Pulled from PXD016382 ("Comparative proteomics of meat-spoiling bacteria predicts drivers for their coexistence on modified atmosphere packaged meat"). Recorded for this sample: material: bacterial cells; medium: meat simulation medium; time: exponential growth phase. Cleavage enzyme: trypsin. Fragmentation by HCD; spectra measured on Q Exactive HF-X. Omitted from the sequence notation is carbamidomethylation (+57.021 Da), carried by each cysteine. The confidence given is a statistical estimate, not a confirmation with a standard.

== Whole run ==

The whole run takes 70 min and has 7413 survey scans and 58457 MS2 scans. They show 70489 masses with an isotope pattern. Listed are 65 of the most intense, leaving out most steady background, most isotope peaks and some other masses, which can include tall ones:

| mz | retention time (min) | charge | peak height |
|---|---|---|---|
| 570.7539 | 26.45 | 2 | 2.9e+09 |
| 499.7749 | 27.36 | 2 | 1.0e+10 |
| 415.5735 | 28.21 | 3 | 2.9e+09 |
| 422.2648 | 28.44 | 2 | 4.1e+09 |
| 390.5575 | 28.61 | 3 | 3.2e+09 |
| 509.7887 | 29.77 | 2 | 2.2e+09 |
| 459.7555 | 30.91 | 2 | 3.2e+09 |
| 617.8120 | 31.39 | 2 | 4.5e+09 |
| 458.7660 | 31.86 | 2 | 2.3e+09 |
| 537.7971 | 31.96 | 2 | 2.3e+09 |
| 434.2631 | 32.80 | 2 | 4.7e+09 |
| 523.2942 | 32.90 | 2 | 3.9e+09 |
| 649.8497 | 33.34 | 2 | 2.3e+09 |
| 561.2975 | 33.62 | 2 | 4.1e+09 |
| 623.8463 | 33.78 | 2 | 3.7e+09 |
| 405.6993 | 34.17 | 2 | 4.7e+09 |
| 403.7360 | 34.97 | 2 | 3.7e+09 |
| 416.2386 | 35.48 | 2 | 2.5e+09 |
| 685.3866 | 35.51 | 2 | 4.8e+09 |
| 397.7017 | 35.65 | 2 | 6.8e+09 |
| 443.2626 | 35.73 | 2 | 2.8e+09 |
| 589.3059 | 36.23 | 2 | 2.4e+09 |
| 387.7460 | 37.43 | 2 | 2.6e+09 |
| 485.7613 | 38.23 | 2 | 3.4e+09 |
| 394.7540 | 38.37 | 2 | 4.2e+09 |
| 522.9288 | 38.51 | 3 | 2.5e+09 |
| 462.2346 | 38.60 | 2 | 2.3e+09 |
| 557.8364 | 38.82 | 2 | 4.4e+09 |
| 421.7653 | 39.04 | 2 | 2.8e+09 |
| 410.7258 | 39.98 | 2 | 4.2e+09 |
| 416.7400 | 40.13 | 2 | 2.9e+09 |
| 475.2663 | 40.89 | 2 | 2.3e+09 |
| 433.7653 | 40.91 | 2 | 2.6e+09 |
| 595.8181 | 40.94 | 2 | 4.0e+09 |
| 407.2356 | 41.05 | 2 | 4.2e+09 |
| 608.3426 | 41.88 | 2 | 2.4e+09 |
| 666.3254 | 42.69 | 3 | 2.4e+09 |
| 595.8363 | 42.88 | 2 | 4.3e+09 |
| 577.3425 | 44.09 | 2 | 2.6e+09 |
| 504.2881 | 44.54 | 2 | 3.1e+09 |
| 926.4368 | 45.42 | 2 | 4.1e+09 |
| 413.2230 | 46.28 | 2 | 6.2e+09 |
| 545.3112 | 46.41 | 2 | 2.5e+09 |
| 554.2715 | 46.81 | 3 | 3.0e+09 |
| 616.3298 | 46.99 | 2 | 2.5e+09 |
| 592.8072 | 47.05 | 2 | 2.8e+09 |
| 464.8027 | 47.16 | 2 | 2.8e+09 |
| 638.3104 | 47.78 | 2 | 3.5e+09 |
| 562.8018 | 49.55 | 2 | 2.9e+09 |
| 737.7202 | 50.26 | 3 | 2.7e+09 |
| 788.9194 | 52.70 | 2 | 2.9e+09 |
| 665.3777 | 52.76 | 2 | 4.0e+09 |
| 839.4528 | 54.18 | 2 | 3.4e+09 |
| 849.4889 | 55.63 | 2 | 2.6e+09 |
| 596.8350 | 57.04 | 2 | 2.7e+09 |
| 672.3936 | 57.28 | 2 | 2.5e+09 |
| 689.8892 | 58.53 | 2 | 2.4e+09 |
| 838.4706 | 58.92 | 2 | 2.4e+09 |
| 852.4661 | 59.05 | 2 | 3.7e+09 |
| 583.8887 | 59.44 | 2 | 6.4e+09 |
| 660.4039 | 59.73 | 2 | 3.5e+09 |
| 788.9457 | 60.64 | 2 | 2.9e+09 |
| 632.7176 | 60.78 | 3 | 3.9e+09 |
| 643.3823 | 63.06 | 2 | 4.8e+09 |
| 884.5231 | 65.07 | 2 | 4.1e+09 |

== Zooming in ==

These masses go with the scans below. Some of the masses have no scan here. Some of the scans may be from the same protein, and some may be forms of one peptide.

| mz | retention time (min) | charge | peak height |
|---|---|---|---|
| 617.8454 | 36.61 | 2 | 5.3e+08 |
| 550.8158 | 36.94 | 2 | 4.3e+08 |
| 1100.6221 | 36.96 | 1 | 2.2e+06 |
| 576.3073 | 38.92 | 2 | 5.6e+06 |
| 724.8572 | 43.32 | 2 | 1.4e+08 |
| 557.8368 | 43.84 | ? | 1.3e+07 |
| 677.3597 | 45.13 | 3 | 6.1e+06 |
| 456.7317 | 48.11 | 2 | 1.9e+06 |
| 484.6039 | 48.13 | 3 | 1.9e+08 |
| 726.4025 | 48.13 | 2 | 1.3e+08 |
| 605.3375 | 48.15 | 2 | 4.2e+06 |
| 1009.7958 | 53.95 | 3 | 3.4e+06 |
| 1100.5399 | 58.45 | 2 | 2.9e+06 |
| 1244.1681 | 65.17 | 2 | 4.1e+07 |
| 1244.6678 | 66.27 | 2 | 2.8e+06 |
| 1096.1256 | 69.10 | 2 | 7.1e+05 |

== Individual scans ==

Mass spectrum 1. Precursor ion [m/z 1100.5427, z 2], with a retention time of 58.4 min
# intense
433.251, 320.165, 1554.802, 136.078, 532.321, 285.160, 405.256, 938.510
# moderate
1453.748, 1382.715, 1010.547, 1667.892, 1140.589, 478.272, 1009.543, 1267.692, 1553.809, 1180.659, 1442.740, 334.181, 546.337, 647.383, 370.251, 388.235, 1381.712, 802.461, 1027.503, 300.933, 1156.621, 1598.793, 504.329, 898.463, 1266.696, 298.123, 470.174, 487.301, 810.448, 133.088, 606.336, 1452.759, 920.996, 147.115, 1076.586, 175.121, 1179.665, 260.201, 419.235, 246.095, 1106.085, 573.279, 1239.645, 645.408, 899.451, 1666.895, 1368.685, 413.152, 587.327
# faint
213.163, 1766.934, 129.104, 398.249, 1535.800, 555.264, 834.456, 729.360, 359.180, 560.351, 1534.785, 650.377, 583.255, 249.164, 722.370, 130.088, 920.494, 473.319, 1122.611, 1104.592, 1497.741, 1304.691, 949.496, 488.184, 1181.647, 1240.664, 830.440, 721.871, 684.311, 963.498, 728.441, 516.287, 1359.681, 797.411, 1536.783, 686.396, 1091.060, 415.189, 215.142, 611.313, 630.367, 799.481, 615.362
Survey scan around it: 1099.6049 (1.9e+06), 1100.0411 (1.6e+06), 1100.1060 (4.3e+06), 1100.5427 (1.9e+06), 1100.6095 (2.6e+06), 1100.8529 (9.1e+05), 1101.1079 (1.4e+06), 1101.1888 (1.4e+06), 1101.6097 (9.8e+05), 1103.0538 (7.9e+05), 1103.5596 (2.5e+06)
Peptide candidates: {"EWDGITEEVLETM[+15.9949]YVNVR selected as M+1": "almost certain, 99%"}
Protein: L-lactate dehydrogenase (lctE, A0A1D2KFU4)
Annotated peaks:
175.12	y1
388.24	y3
487.30	y4
650.38	y5
797.41	y6
898.46	y7
1027.50	y8
1140.59	y9
1239.65	y10
1368.69	y11
1497.74	y12
1598.79	y13
488.18	b4
834.46	y7-CH4SO
963.50	y8-CH4SO
1076.59	y9-CH4SO
1534.79	y13-CH4SO
298.12	b2-H2O
413.15	b3-H2O
470.17	b4-H2O
583.26	b5-H2O
684.31	b6-H2O
136.08	immonium Y
1535.80	y13-CH4SO isotope

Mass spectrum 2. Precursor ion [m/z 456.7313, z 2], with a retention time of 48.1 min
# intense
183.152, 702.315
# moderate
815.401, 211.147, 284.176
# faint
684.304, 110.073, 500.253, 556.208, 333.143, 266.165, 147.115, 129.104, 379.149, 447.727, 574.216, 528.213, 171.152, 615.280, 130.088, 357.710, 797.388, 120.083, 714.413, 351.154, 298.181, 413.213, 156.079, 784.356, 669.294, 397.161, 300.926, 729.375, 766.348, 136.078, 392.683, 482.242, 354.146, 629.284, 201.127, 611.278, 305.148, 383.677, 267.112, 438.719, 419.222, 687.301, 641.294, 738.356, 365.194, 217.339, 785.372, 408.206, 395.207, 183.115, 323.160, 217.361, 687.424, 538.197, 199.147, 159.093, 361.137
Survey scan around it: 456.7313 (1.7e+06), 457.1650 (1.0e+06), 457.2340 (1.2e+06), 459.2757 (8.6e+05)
Peptide candidates: {"PISDSEHK": "almost certain, 99%"}
Protein: L-lactate dehydrogenase (lctE, A0A1D2KFU4)
Annotated peaks:
147.12	y1
284.18	y2
500.25	y4
615.28	y5
702.32	y6
815.40	y7
408.21	y7²⁺
211.15	b2
298.18	b3
413.21	b4
629.28	b6
766.35	b7
383.68	b7²⁺
129.10	y1-H2O
130.09	y1-NH3
266.17	y2-H2O
395.21	y3-H2O
482.24	y4-H2O
684.30	y6-H2O
797.39	y7-H2O
611.28	b6-H2O
183.15	a2
738.36	a7
447.73	precursor-H2O²⁺
183.12	internal IS-H2O
201.13	internal IS
267.11	internal EH
354.15	internal SEH
110.07	immonium H

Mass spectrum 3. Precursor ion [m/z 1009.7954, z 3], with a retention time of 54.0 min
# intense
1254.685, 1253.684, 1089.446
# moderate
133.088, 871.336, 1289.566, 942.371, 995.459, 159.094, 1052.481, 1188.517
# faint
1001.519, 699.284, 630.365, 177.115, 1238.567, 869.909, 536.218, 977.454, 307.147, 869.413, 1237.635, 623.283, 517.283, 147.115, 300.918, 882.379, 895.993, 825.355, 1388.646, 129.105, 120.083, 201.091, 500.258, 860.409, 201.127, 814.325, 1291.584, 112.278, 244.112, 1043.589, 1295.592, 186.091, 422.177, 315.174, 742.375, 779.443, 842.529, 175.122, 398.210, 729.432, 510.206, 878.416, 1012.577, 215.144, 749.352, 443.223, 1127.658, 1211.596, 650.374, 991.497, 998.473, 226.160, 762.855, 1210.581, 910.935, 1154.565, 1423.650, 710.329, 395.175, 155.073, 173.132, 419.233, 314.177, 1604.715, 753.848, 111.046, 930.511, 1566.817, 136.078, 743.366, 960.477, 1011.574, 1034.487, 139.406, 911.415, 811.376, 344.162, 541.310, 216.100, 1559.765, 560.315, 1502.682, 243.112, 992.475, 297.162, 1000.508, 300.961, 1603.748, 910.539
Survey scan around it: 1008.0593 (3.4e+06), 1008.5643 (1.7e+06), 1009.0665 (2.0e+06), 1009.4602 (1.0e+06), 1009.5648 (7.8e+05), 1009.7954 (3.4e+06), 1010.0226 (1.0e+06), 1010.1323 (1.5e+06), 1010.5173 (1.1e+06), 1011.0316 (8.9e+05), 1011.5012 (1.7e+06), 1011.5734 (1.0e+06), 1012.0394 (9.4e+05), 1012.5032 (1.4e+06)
Peptide candidates: {"GEAHDLSDGIGWGQTNVTVFAGDYNDCK selected as M+1": "almost certain, 98%"}
Protein: L-lactate dehydrogenase (lctE, A0A1D2KFU4)
Annotated peaks:
147.12	y1
307.15	y2
422.18	y3
536.22	y4
699.28	y5
814.33	y6
871.34	y7
942.37	y8
1089.45	y9
1188.52	y10
1289.57	y11
1388.65	y12
1502.68	y13
1603.75	y14
395.18	b4
510.21	b5
623.28	b6
710.33	b7
825.36	b8
882.38	b9
995.46	b10
1052.48	b11
1238.57	b12
1295.59	b13
1423.65	b14
762.86	b15²⁺
869.41	b17²⁺
129.11	y1-H2O
977.45	b10-H2O
753.85	b15-H2O²⁺
860.41	b17-H2O²⁺
910.94	b18-H2O²⁺
911.42	b18-NH3²⁺
960.48	b19-H2O²⁺
1034.49	b20-NH3²⁺
297.16	internal TNV-H2O
315.17	internal TNV
344.16	internal QTN
419.23	internal TVFA
120.08	immonium F
136.08	immonium Y
159.09	immonium W
869.91	b17²⁺ isotope

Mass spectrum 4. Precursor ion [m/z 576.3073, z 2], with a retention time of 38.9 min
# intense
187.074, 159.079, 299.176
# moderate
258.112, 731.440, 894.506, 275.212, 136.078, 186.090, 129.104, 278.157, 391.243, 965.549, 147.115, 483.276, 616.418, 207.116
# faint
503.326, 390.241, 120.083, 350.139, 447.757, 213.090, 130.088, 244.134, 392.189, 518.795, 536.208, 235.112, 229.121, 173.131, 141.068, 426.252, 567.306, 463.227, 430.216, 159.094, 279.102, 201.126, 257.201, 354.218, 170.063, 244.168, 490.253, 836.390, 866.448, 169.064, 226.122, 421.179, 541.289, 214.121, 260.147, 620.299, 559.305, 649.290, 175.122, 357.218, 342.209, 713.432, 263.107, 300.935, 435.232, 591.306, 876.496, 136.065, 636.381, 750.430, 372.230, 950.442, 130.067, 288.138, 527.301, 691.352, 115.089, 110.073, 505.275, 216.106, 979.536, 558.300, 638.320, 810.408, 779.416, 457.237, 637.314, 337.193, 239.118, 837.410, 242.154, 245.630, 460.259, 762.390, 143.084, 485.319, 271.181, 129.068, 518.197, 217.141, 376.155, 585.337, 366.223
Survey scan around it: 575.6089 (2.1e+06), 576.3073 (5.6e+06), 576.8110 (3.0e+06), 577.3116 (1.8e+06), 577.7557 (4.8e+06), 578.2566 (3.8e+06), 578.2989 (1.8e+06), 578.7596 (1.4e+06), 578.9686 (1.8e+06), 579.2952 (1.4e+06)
Peptide candidates: {"DAAYDIIDKK": "almost certain, 99%"}
Protein: L-lactate dehydrogenase (lctE, A0A1D2KFU4)
Annotated peaks:
147.12	y1
275.21	y2
390.24	y3
503.33	y4
616.42	y5
731.44	y6
366.22	y6²⁺
894.51	y7
447.76	y7²⁺
965.55	y8
483.28	y8²⁺
518.80	y9²⁺
187.07	b2
258.11	b3
421.18	b4
536.21	b5
649.29	b6
129.10	y1-H2O
130.09	y1-NH3
257.20	y2-H2O
372.23	y3-H2O
485.32	y4-H2O
713.43	y6-H2O
357.22	y6-H2O²⁺
876.50	y7-H2O
169.06	b2-H2O
518.20	b5-H2O
159.08	a2
567.31	precursor-H2O²⁺
115.09	internal AA-CO
143.08	internal AA
201.13	internal DI-CO
207.12	internal AY-CO
229.12	internal DI
235.11	internal AY
244.13	internal DK
279.10	internal YD
342.21	internal DII
350.14	internal AYD
392.19	internal YDI
457.24	internal DIID
463.23	internal AYDI
505.28	internal YDII
136.08	immonium Y

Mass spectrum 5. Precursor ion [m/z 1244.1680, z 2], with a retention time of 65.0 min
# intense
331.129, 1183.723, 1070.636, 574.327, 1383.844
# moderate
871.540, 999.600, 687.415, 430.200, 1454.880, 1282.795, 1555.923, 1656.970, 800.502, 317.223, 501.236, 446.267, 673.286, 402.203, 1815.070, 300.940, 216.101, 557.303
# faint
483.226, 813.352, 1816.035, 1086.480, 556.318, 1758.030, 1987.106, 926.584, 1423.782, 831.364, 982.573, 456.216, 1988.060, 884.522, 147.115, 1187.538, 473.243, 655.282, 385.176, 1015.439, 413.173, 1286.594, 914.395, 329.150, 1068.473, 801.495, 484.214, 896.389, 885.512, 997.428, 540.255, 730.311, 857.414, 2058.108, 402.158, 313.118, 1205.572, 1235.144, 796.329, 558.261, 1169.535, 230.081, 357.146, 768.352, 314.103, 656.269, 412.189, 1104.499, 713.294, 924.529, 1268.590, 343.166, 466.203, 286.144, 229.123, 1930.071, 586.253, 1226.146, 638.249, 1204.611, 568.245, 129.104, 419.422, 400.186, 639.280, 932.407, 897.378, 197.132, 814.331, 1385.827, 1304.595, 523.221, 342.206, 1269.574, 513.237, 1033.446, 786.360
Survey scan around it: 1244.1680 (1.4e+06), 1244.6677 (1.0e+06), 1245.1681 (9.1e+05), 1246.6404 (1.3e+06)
Peptide candidates: {"TNDVAGDGTTTATVLAQALIQEGLK": "almost certain, 99%"}
Protein: Chaperonin GroEL (groL, A0A1D2LTB7)
Annotated peaks:
147.12	y1
317.22	y3
446.27	y4
574.33	y5
687.42	y6
800.50	y7
871.54	y8
999.60	y9
1070.64	y10
1183.72	y11
1282.80	y12
1383.84	y13
1454.88	y14
1555.92	y15
1656.97	y16
1758.03	y17
1930.07	y19
1987.11	y20
216.10	b2
331.13	b3
430.20	b4
501.24	b5
558.26	b6
673.29	b7
730.31	b8
831.36	b9
932.41	b10
1104.50	b12
129.10	y1-H2O
556.32	y5-H2O
557.30	y5-NH3
982.57	y9-NH3
313.12	b3-H2O
314.10	b3-NH3
412.19	b4-H2O
413.17	b4-NH3
483.23	b5-H2O
484.21	b5-NH3
540.26	b6-H2O
655.28	b7-H2O
656.27	b7-NH3
813.35	b9-H2O
814.33	b9-NH3
914.40	b10-H2O
1015.44	b11-H2O
1086.48	b12-H2O
1187.54	b13-H2O
1286.59	b14-H2O
402.20	a4
473.24	a5
230.08	internal ND
286.14	internal DVA
329.15	internal NDV
343.17	internal DVAG
400.19	internal NDVA

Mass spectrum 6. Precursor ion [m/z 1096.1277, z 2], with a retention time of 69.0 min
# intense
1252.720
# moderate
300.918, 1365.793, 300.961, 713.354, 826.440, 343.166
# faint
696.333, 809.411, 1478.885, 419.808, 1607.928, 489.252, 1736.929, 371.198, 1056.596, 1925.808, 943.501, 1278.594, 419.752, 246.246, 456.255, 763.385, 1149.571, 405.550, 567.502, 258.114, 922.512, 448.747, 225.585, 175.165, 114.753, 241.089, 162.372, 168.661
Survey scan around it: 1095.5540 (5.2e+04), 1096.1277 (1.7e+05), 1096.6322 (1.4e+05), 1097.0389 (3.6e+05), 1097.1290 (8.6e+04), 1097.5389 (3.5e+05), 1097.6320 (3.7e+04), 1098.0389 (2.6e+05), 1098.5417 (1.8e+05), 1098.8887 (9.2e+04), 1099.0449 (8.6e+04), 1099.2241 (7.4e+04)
Peptide candidates: {"IN[+0.9840]NIQEILPVLQQVVEQGR": "about even, 55%", "INN[+0.9840]IQEILPVLQQVVEQGR": "less likely, 35%"}
The doubt is over which residue is modified.
Protein: Chaperonin GroEL (groL, A0A1D2LTB7)
Annotated peaks (first sequence):
489.25	y4
943.50	y8
1056.60	y9
1252.72	y11
1365.79	y12
1478.89	y13
1607.93	y14
343.17	b3
456.26	b4
713.35	b6
826.44	b7
696.33	b6-NH3
809.41	b7-NH3
922.51	b8-NH3
371.20	internal IQE

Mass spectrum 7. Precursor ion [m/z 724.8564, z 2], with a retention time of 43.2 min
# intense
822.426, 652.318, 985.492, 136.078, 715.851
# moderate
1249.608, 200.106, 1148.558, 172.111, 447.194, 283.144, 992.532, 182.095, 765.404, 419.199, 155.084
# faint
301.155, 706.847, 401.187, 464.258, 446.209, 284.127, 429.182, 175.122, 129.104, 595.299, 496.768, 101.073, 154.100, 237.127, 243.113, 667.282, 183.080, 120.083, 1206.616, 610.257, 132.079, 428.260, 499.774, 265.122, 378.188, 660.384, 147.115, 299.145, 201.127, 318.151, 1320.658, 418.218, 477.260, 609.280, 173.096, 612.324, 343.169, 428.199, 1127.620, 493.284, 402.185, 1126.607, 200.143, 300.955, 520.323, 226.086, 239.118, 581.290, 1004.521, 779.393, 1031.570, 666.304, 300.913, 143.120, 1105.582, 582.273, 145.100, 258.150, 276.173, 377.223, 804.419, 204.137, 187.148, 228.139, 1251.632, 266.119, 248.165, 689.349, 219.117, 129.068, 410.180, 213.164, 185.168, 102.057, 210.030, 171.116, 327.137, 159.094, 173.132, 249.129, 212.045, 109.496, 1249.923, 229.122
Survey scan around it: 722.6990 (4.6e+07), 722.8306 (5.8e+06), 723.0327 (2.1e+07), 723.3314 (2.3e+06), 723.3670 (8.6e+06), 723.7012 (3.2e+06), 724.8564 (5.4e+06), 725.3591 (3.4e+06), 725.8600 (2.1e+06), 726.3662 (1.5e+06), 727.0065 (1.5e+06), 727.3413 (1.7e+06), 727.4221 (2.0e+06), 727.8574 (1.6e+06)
Peptide candidates: {"QATYYGIGMSTTR": "almost certain, 99%"}
Protein: L-lactate dehydrogenase (lctE, A0A1D2KFU4)
Annotated peaks:
175.12	y1
276.17	y2
377.22	y3
464.26	y4
595.30	y5
652.32	y6
765.40	y7
822.43	y8
985.49	y9
1148.56	y10
1249.61	y11
200.11	b2
301.16	b3
318.15	y6-NH3²⁺
804.42	y8-H2O
182.10	b2-H2O
183.08	b2-NH3
283.14	b3-H2O
284.13	b3-NH3
446.21	b4-H2O
447.19	b4-NH3
609.28	b5-H2O
610.26	b5-NH3
666.30	b6-H2O
667.28	b6-NH3
101.07	a1
172.11	a2
715.85	precursor-H2O²⁺
143.12	internal GI-CO
145.10	internal AT-CO
155.08	internal AT-H2O
171.12	internal GI
173.10	internal AT
228.14	internal GIG
237.13	internal TY-CO
265.12	internal TY
299.15	internal YY-CO
327.14	internal YY
136.08	immonium Y

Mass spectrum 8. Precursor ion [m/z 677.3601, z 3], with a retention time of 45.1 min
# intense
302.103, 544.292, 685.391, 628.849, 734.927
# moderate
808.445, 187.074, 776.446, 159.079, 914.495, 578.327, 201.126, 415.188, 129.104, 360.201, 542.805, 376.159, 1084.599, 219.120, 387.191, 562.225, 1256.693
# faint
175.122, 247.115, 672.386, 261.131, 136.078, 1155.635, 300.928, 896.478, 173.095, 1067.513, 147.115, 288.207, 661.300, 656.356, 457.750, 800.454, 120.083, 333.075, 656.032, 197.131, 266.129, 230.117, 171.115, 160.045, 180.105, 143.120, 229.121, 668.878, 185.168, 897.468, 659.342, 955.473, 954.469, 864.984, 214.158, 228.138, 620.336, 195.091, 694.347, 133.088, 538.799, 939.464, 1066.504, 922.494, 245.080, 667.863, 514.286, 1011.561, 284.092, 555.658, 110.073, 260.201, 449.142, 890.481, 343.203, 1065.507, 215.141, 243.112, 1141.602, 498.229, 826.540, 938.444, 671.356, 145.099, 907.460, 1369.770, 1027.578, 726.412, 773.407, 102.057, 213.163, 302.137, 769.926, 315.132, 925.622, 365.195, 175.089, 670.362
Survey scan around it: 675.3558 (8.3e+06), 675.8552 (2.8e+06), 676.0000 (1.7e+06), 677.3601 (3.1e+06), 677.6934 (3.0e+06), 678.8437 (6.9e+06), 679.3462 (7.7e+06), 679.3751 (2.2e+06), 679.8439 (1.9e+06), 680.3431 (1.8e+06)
Peptide candidates: {"DADIM[+15.9949]VITAGINQKPGQSR": "almost certain, 99%"}
Protein: L-lactate dehydrogenase (lctE, A0A1D2KFU4)
Annotated peaks:
175.12	y1
544.29	y5
672.39	y6
800.45	y7
914.50	y8
457.75	y8²⁺
1027.58	y9
1084.60	y10
542.81	y10²⁺
1155.64	y11
578.33	y11²⁺
1256.69	y12
628.85	y12²⁺
1369.77	y13
685.39	y13²⁺
734.93	y14²⁺
808.45	y15²⁺
864.98	y16²⁺
922.49	y17²⁺
187.07	b2
302.10	b3
415.19	b4
562.23	b5
661.30	b6
896.48	y8-H2O
897.47	y8-NH3
620.34	y12-NH3²⁺
726.41	y14-NH3²⁺
776.45	y15-CH4SO²⁺
284.09	b3-H2O
498.23	b5-CH4SO
159.08	a2
387.19	a4
671.36	precursor-H2O³⁺
143.12	internal GI-CO
145.10	internal TA-CO
171.12	internal GI
173.10	internal TA
185.17	internal VI-CO
197.13	internal IT-H2O
201.13	internal DI-CO
213.16	internal VI
215.14	internal IT
219.12	internal M[+15.9949]V-CO
228.14	internal IN
229.12	internal DI
230.12	internal TAG
243.11	internal NQ
247.12	internal M[+15.9949]V
261.13	internal IM[+15.9949]
343.20	internal ITAG
360.20	internal IM[+15.9949]V
376.16	internal DIM[+15.9949]

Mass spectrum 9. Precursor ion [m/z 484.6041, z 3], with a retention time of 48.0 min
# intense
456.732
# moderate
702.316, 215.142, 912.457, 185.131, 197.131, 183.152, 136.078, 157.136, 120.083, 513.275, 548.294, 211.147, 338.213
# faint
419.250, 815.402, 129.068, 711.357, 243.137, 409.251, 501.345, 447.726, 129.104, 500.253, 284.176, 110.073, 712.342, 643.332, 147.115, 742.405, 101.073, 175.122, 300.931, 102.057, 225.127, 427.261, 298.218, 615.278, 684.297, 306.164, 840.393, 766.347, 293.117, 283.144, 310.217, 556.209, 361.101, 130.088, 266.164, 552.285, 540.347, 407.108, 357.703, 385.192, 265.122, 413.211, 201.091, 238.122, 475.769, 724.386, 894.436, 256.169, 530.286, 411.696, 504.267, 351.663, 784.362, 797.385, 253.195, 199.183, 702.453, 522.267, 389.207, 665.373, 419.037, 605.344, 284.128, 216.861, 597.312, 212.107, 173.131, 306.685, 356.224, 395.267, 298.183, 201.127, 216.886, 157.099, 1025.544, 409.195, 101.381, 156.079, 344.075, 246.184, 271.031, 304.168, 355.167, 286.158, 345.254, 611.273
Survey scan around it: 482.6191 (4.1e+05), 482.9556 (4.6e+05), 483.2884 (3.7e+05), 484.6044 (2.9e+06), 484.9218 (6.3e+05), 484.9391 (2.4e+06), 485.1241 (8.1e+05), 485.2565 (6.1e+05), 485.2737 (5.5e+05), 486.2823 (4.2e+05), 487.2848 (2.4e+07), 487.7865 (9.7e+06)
Compared with scan 2, the neutral mass is about 539.34 Da heavier. The two peak together, so the shorter may have broken off the longer in the ion source. The peaks in common include that scan's y1, y2, y4, y5, y6 and y7.
Peptide candidates: {"EIIALPISDSEHK": "almost certain, 99%"}
Protein: L-lactate dehydrogenase (lctE, A0A1D2KFU4)
Annotated peaks:
147.12	y1
284.18	y2
500.25	y4
615.28	y5
702.32	y6
351.66	y6²⁺
815.40	y7
912.46	y8
456.73	y8²⁺
1025.54	y9
513.28	y9²⁺
243.14	b2
356.22	b3
427.26	b4
540.35	b5
129.10	y1-H2O
130.09	y1-NH3
266.16	y2-H2O
797.39	y7-H2O
447.73	y8-H2O²⁺
504.27	y9-H2O²⁺
225.13	b2-H2O
338.21	b3-H2O
409.25	b4-H2O
102.06	a1
215.14	a2
157.14	internal IA-CO
173.13	internal IS-CO
183.15	internal LP-CO
185.13	internal IA
201.13	internal IS
211.15	internal LP
298.18	internal PIS
298.22	internal IIA
413.21	internal PISD
110.07	immonium H
Probable co-eluting peptide: FTHSLGVYEIMR [z=3] - y1 175.12, y2 306.16, y3 419.25, y4 548.29, b6 643.33, y5 711.36

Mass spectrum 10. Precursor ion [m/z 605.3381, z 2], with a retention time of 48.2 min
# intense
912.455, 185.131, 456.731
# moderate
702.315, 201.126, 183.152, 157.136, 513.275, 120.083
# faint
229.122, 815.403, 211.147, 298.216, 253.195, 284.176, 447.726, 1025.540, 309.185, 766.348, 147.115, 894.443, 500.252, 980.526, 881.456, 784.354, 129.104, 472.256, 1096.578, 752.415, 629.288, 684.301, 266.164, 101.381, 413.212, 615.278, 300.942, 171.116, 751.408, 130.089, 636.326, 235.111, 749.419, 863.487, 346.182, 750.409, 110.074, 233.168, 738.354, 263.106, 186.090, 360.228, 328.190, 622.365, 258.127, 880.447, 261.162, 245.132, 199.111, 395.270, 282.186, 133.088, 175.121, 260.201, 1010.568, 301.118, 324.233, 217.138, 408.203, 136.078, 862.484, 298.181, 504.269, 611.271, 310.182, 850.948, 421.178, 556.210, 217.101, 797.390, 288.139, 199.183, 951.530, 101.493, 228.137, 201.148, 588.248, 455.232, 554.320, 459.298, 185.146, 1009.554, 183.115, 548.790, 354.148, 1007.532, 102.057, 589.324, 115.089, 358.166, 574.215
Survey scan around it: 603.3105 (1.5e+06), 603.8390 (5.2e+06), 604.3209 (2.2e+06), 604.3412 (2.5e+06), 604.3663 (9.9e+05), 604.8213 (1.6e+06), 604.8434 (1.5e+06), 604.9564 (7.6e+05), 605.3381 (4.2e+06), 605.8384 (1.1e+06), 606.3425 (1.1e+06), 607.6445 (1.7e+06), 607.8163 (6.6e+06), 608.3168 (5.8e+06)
Compared with scan 9, this peptide measures about 242.13 Da lighter. The two peak together, so the shorter may have broken off the longer in the ion source. Shared peaks include scan 9's y4, y5, y6, y7, y8, y8²⁺, y9 and y9²⁺. Shifted by that mass: that scan's b4 to 185.13 (b2 here), b5 to 298.22 (b3 here).
Peptide candidates: {"IALPISDSEHK": "almost certain, 99%"}
Protein: L-lactate dehydrogenase (lctE, A0A1D2KFU4)
Annotated peaks:
147.12	y1
284.18	y2
500.25	y4
615.28	y5
702.32	y6
815.40	y7
408.20	y7²⁺
912.46	y8
456.73	y8²⁺
1025.54	y9
513.28	y9²⁺
1096.58	y10
548.79	y10²⁺
185.13	b2
298.22	b3
395.27	b4
129.10	y1-H2O
130.09	y1-NH3
266.16	y2-H2O
684.30	y6-H2O
797.39	y7-H2O
894.44	y8-H2O
447.73	y8-H2O²⁺
1007.53	y9-H2O
504.27	y9-H2O²⁺
157.14	a2
183.12	internal IS-H2O
183.15	internal LP-CO
201.13	internal IS
211.15	internal LP
282.19	internal ALP
298.18	internal PIS
324.23	internal LPI
354.15	internal SEH
629.29	internal PISDSE
102.06	immonium E
110.07	immonium H

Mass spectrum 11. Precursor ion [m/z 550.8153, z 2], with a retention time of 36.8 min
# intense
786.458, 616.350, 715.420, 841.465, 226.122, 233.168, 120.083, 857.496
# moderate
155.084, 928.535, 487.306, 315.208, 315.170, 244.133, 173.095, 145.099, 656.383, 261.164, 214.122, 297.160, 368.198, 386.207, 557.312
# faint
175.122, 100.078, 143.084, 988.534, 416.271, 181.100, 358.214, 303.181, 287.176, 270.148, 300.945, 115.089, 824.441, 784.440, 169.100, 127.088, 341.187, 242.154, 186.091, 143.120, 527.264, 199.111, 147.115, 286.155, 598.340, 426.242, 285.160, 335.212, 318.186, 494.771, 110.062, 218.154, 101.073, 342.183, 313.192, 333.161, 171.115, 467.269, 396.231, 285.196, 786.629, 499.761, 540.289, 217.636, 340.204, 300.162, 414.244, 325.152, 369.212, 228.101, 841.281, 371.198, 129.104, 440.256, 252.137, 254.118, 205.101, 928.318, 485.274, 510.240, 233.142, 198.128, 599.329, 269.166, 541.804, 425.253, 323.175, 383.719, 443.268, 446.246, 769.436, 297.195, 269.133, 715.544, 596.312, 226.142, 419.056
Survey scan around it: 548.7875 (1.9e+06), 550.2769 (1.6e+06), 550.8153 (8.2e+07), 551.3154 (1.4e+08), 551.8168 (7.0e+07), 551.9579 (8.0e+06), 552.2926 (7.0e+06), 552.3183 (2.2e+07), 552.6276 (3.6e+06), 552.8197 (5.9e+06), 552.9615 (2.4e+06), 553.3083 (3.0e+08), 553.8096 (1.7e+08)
Peptide candidates: {"ATAAAVEALQR": "almost certain, 99%"}
Protein: Chaperonin GroEL (groL, A0A1D2LTB7)
Annotated peaks:
175.12	y1
303.18	y2
416.27	y3
487.31	y4
616.35	y5
715.42	y6
358.21	y6²⁺
786.46	y7
857.50	y8
928.54	y9
173.10	b2
244.13	b3
315.17	b4
386.21	b5
485.27	b6
286.16	y2-NH3
598.34	y5-H2O
599.33	y5-NH3
300.16	y5-NH3²⁺
769.44	y7-NH3
155.08	b2-H2O
226.12	b3-H2O
297.16	b4-H2O
368.20	b5-H2O
467.27	b6-H2O
596.31	b7-H2O
145.10	a2
287.18	a4
541.80	precursor-H2O²⁺
115.09	internal AA-CO
143.08	internal AA
143.12	internal AV-CO
171.12	internal AV
214.12	internal AAA
242.15	internal LQ
313.19	internal ALQ
371.20	internal AAVE
101.07	immonium Q
Probable co-eluting peptide: LFGQVNQPAK [z=2] - y1 147.12, y2 218.15, b2 261.16, y3 315.21, b3 318.19, y4 443.27, b4 446.25, y5 557.31, y6 656.38, y7 784.44, y8 841.47, y9 988.53

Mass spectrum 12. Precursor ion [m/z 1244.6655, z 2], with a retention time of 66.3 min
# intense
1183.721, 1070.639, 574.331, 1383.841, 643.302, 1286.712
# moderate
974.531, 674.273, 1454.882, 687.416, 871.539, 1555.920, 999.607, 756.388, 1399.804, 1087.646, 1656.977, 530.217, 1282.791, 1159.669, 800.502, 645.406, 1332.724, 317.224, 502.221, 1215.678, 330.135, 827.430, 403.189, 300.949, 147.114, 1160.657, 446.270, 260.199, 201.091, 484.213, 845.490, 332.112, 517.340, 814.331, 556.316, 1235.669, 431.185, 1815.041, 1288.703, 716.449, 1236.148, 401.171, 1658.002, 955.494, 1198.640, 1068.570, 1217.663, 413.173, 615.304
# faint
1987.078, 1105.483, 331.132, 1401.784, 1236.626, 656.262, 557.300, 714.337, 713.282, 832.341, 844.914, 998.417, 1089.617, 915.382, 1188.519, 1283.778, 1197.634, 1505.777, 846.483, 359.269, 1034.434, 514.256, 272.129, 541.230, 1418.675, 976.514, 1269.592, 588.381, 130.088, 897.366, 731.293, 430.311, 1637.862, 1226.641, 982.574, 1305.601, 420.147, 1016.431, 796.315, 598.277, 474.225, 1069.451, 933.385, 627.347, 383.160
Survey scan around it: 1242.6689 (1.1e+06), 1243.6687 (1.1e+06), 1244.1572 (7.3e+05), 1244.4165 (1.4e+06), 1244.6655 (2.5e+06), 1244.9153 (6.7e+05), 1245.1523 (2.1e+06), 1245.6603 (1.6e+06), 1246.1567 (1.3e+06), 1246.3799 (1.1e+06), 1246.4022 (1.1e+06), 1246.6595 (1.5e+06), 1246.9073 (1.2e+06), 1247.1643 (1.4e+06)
Against scan 5, the neutral mass is about 1.00 Da heavier. Shared peaks include scan 5's y10, y11, y12, y13, y14, y15, y16 and y20. Moved by the same mass: that scan's b4 to 431.19, b5 to 502.22, b7 to 674.27, b8 to 731.29, b9 to 832.34.
Peptide candidates: {"TN[+0.9840]DVAGDGTTTATVLAQALIQEGLK": "highly likely, 95%"}
Protein: Chaperonin GroEL (groL, A0A1D2LTB7)
Annotated peaks:
147.11	y1
260.20	y2
317.22	y3
446.27	y4
574.33	y5
687.42	y6
800.50	y7
871.54	y8
999.61	y9
1070.64	y10
1183.72	y11
1282.79	y12
1383.84	y13
1454.88	y14
1555.92	y15
1656.98	y16
1815.04	y18
1987.08	y20
332.11	b3
431.19	b4
502.22	b5
674.27	b7
731.29	b8
832.34	b9
933.39	b10
1034.43	b11
1105.48	b12
1305.60	b14
1418.68	b15
130.09	y1-NH3
556.32	y5-H2O
557.30	y5-NH3
982.57	y9-NH3
413.17	b4-H2O
484.21	b5-H2O
541.23	b6-H2O
656.26	b7-H2O
713.28	b8-H2O
814.33	b9-H2O
915.38	b10-H2O
1016.43	b11-H2O
1188.52	b13-H2O
403.19	a4
474.23	a5
1235.67	precursor-H2O²⁺
1236.15	precursor-NH3²⁺
330.14	internal N[+0.9840]DV
331.13	internal GDGT
401.17	internal N[+0.9840]DVA

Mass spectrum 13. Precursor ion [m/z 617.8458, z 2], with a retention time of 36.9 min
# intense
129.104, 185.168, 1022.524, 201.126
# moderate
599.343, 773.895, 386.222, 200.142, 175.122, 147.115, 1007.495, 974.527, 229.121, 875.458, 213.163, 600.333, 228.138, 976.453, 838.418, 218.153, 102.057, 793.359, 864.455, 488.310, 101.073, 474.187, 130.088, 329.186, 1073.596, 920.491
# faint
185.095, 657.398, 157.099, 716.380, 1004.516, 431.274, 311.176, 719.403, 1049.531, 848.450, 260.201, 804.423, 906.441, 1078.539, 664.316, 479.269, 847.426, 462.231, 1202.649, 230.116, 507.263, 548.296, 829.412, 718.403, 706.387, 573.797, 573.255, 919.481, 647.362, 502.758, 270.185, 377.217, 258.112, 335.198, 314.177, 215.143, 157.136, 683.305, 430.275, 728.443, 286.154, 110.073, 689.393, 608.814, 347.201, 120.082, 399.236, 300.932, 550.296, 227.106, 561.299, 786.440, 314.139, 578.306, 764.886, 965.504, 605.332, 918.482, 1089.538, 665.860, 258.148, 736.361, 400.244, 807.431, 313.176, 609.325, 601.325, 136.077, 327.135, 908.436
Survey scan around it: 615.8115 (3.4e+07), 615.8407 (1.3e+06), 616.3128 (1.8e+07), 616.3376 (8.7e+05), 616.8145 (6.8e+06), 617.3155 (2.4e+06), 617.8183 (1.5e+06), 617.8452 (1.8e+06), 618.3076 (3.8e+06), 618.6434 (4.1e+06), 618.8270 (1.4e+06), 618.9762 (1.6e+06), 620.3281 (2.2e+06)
Peptide candidates: {"VIGTGTTLDTTR": "almost certain, 99%"}
Protein: L-lactate dehydrogenase (lctE, A0A1D2KFU4)
Annotated peaks:
175.12	y1
377.22	y3
605.33	y5
706.39	y6
807.43	y7
864.46	y8
965.50	y9
1022.52	y10
213.16	b2
270.19	b3
847.43	y8-NH3
1004.52	y10-H2O
502.76	y10-H2O²⁺
185.17	a2
609.33	precursor-NH3²⁺

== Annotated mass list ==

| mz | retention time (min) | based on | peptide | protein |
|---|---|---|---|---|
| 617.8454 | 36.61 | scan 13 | VIGTGTTLDTTR | lctE |
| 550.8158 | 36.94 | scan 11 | ATAAAVEALQR | groL |
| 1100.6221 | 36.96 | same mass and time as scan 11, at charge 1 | ATAAAVEALQR | groL |
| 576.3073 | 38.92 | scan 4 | DAAYDIIDKK | lctE |
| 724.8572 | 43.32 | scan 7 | QATYYGIGMSTTR | lctE |
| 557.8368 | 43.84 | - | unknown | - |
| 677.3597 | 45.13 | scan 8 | DADIM[+15.9949]VITAGINQKPGQSR | lctE |
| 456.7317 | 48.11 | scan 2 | PISDSEHK | lctE |
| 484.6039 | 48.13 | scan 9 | EIIALPISDSEHK | lctE |
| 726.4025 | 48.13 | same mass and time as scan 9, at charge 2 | EIIALPISDSEHK | lctE |
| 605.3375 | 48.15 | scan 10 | IALPISDSEHK | lctE |
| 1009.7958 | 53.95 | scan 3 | GEAHDLSDGIGWGQTNVTVFAGDYNDCK selected as M+1 | lctE |
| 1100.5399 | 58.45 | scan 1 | EWDGITEEVLETM[+15.9949]YVNVR selected as M+1 | lctE |
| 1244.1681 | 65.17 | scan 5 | TNDVAGDGTTTATVLAQALIQEGLK | groL |
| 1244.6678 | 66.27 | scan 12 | TN[+0.9840]DVAGDGTTTATVLAQALIQEGLK | groL |
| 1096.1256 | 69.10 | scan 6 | IN[+0.9840]NIQEILPVLQQVVEQGR (site uncertain) | groL |

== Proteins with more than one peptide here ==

- Scans 1, 2, 3, 4, 7, 8, 9, 10 and 13: 9 peptides of L-lactate dehydrogenase (lctE, A0A1D2KFU4). These scans cover residues 45-91, 143-154, 198-238 and 281-293 of its 310 residues.
- Scans 5, 6, 11 and 12: 3 peptides of Chaperonin GroEL (groL, A0A1D2LTB7). These scans cover residues 80-104, 122-132 and 225-243 of its 542 residues.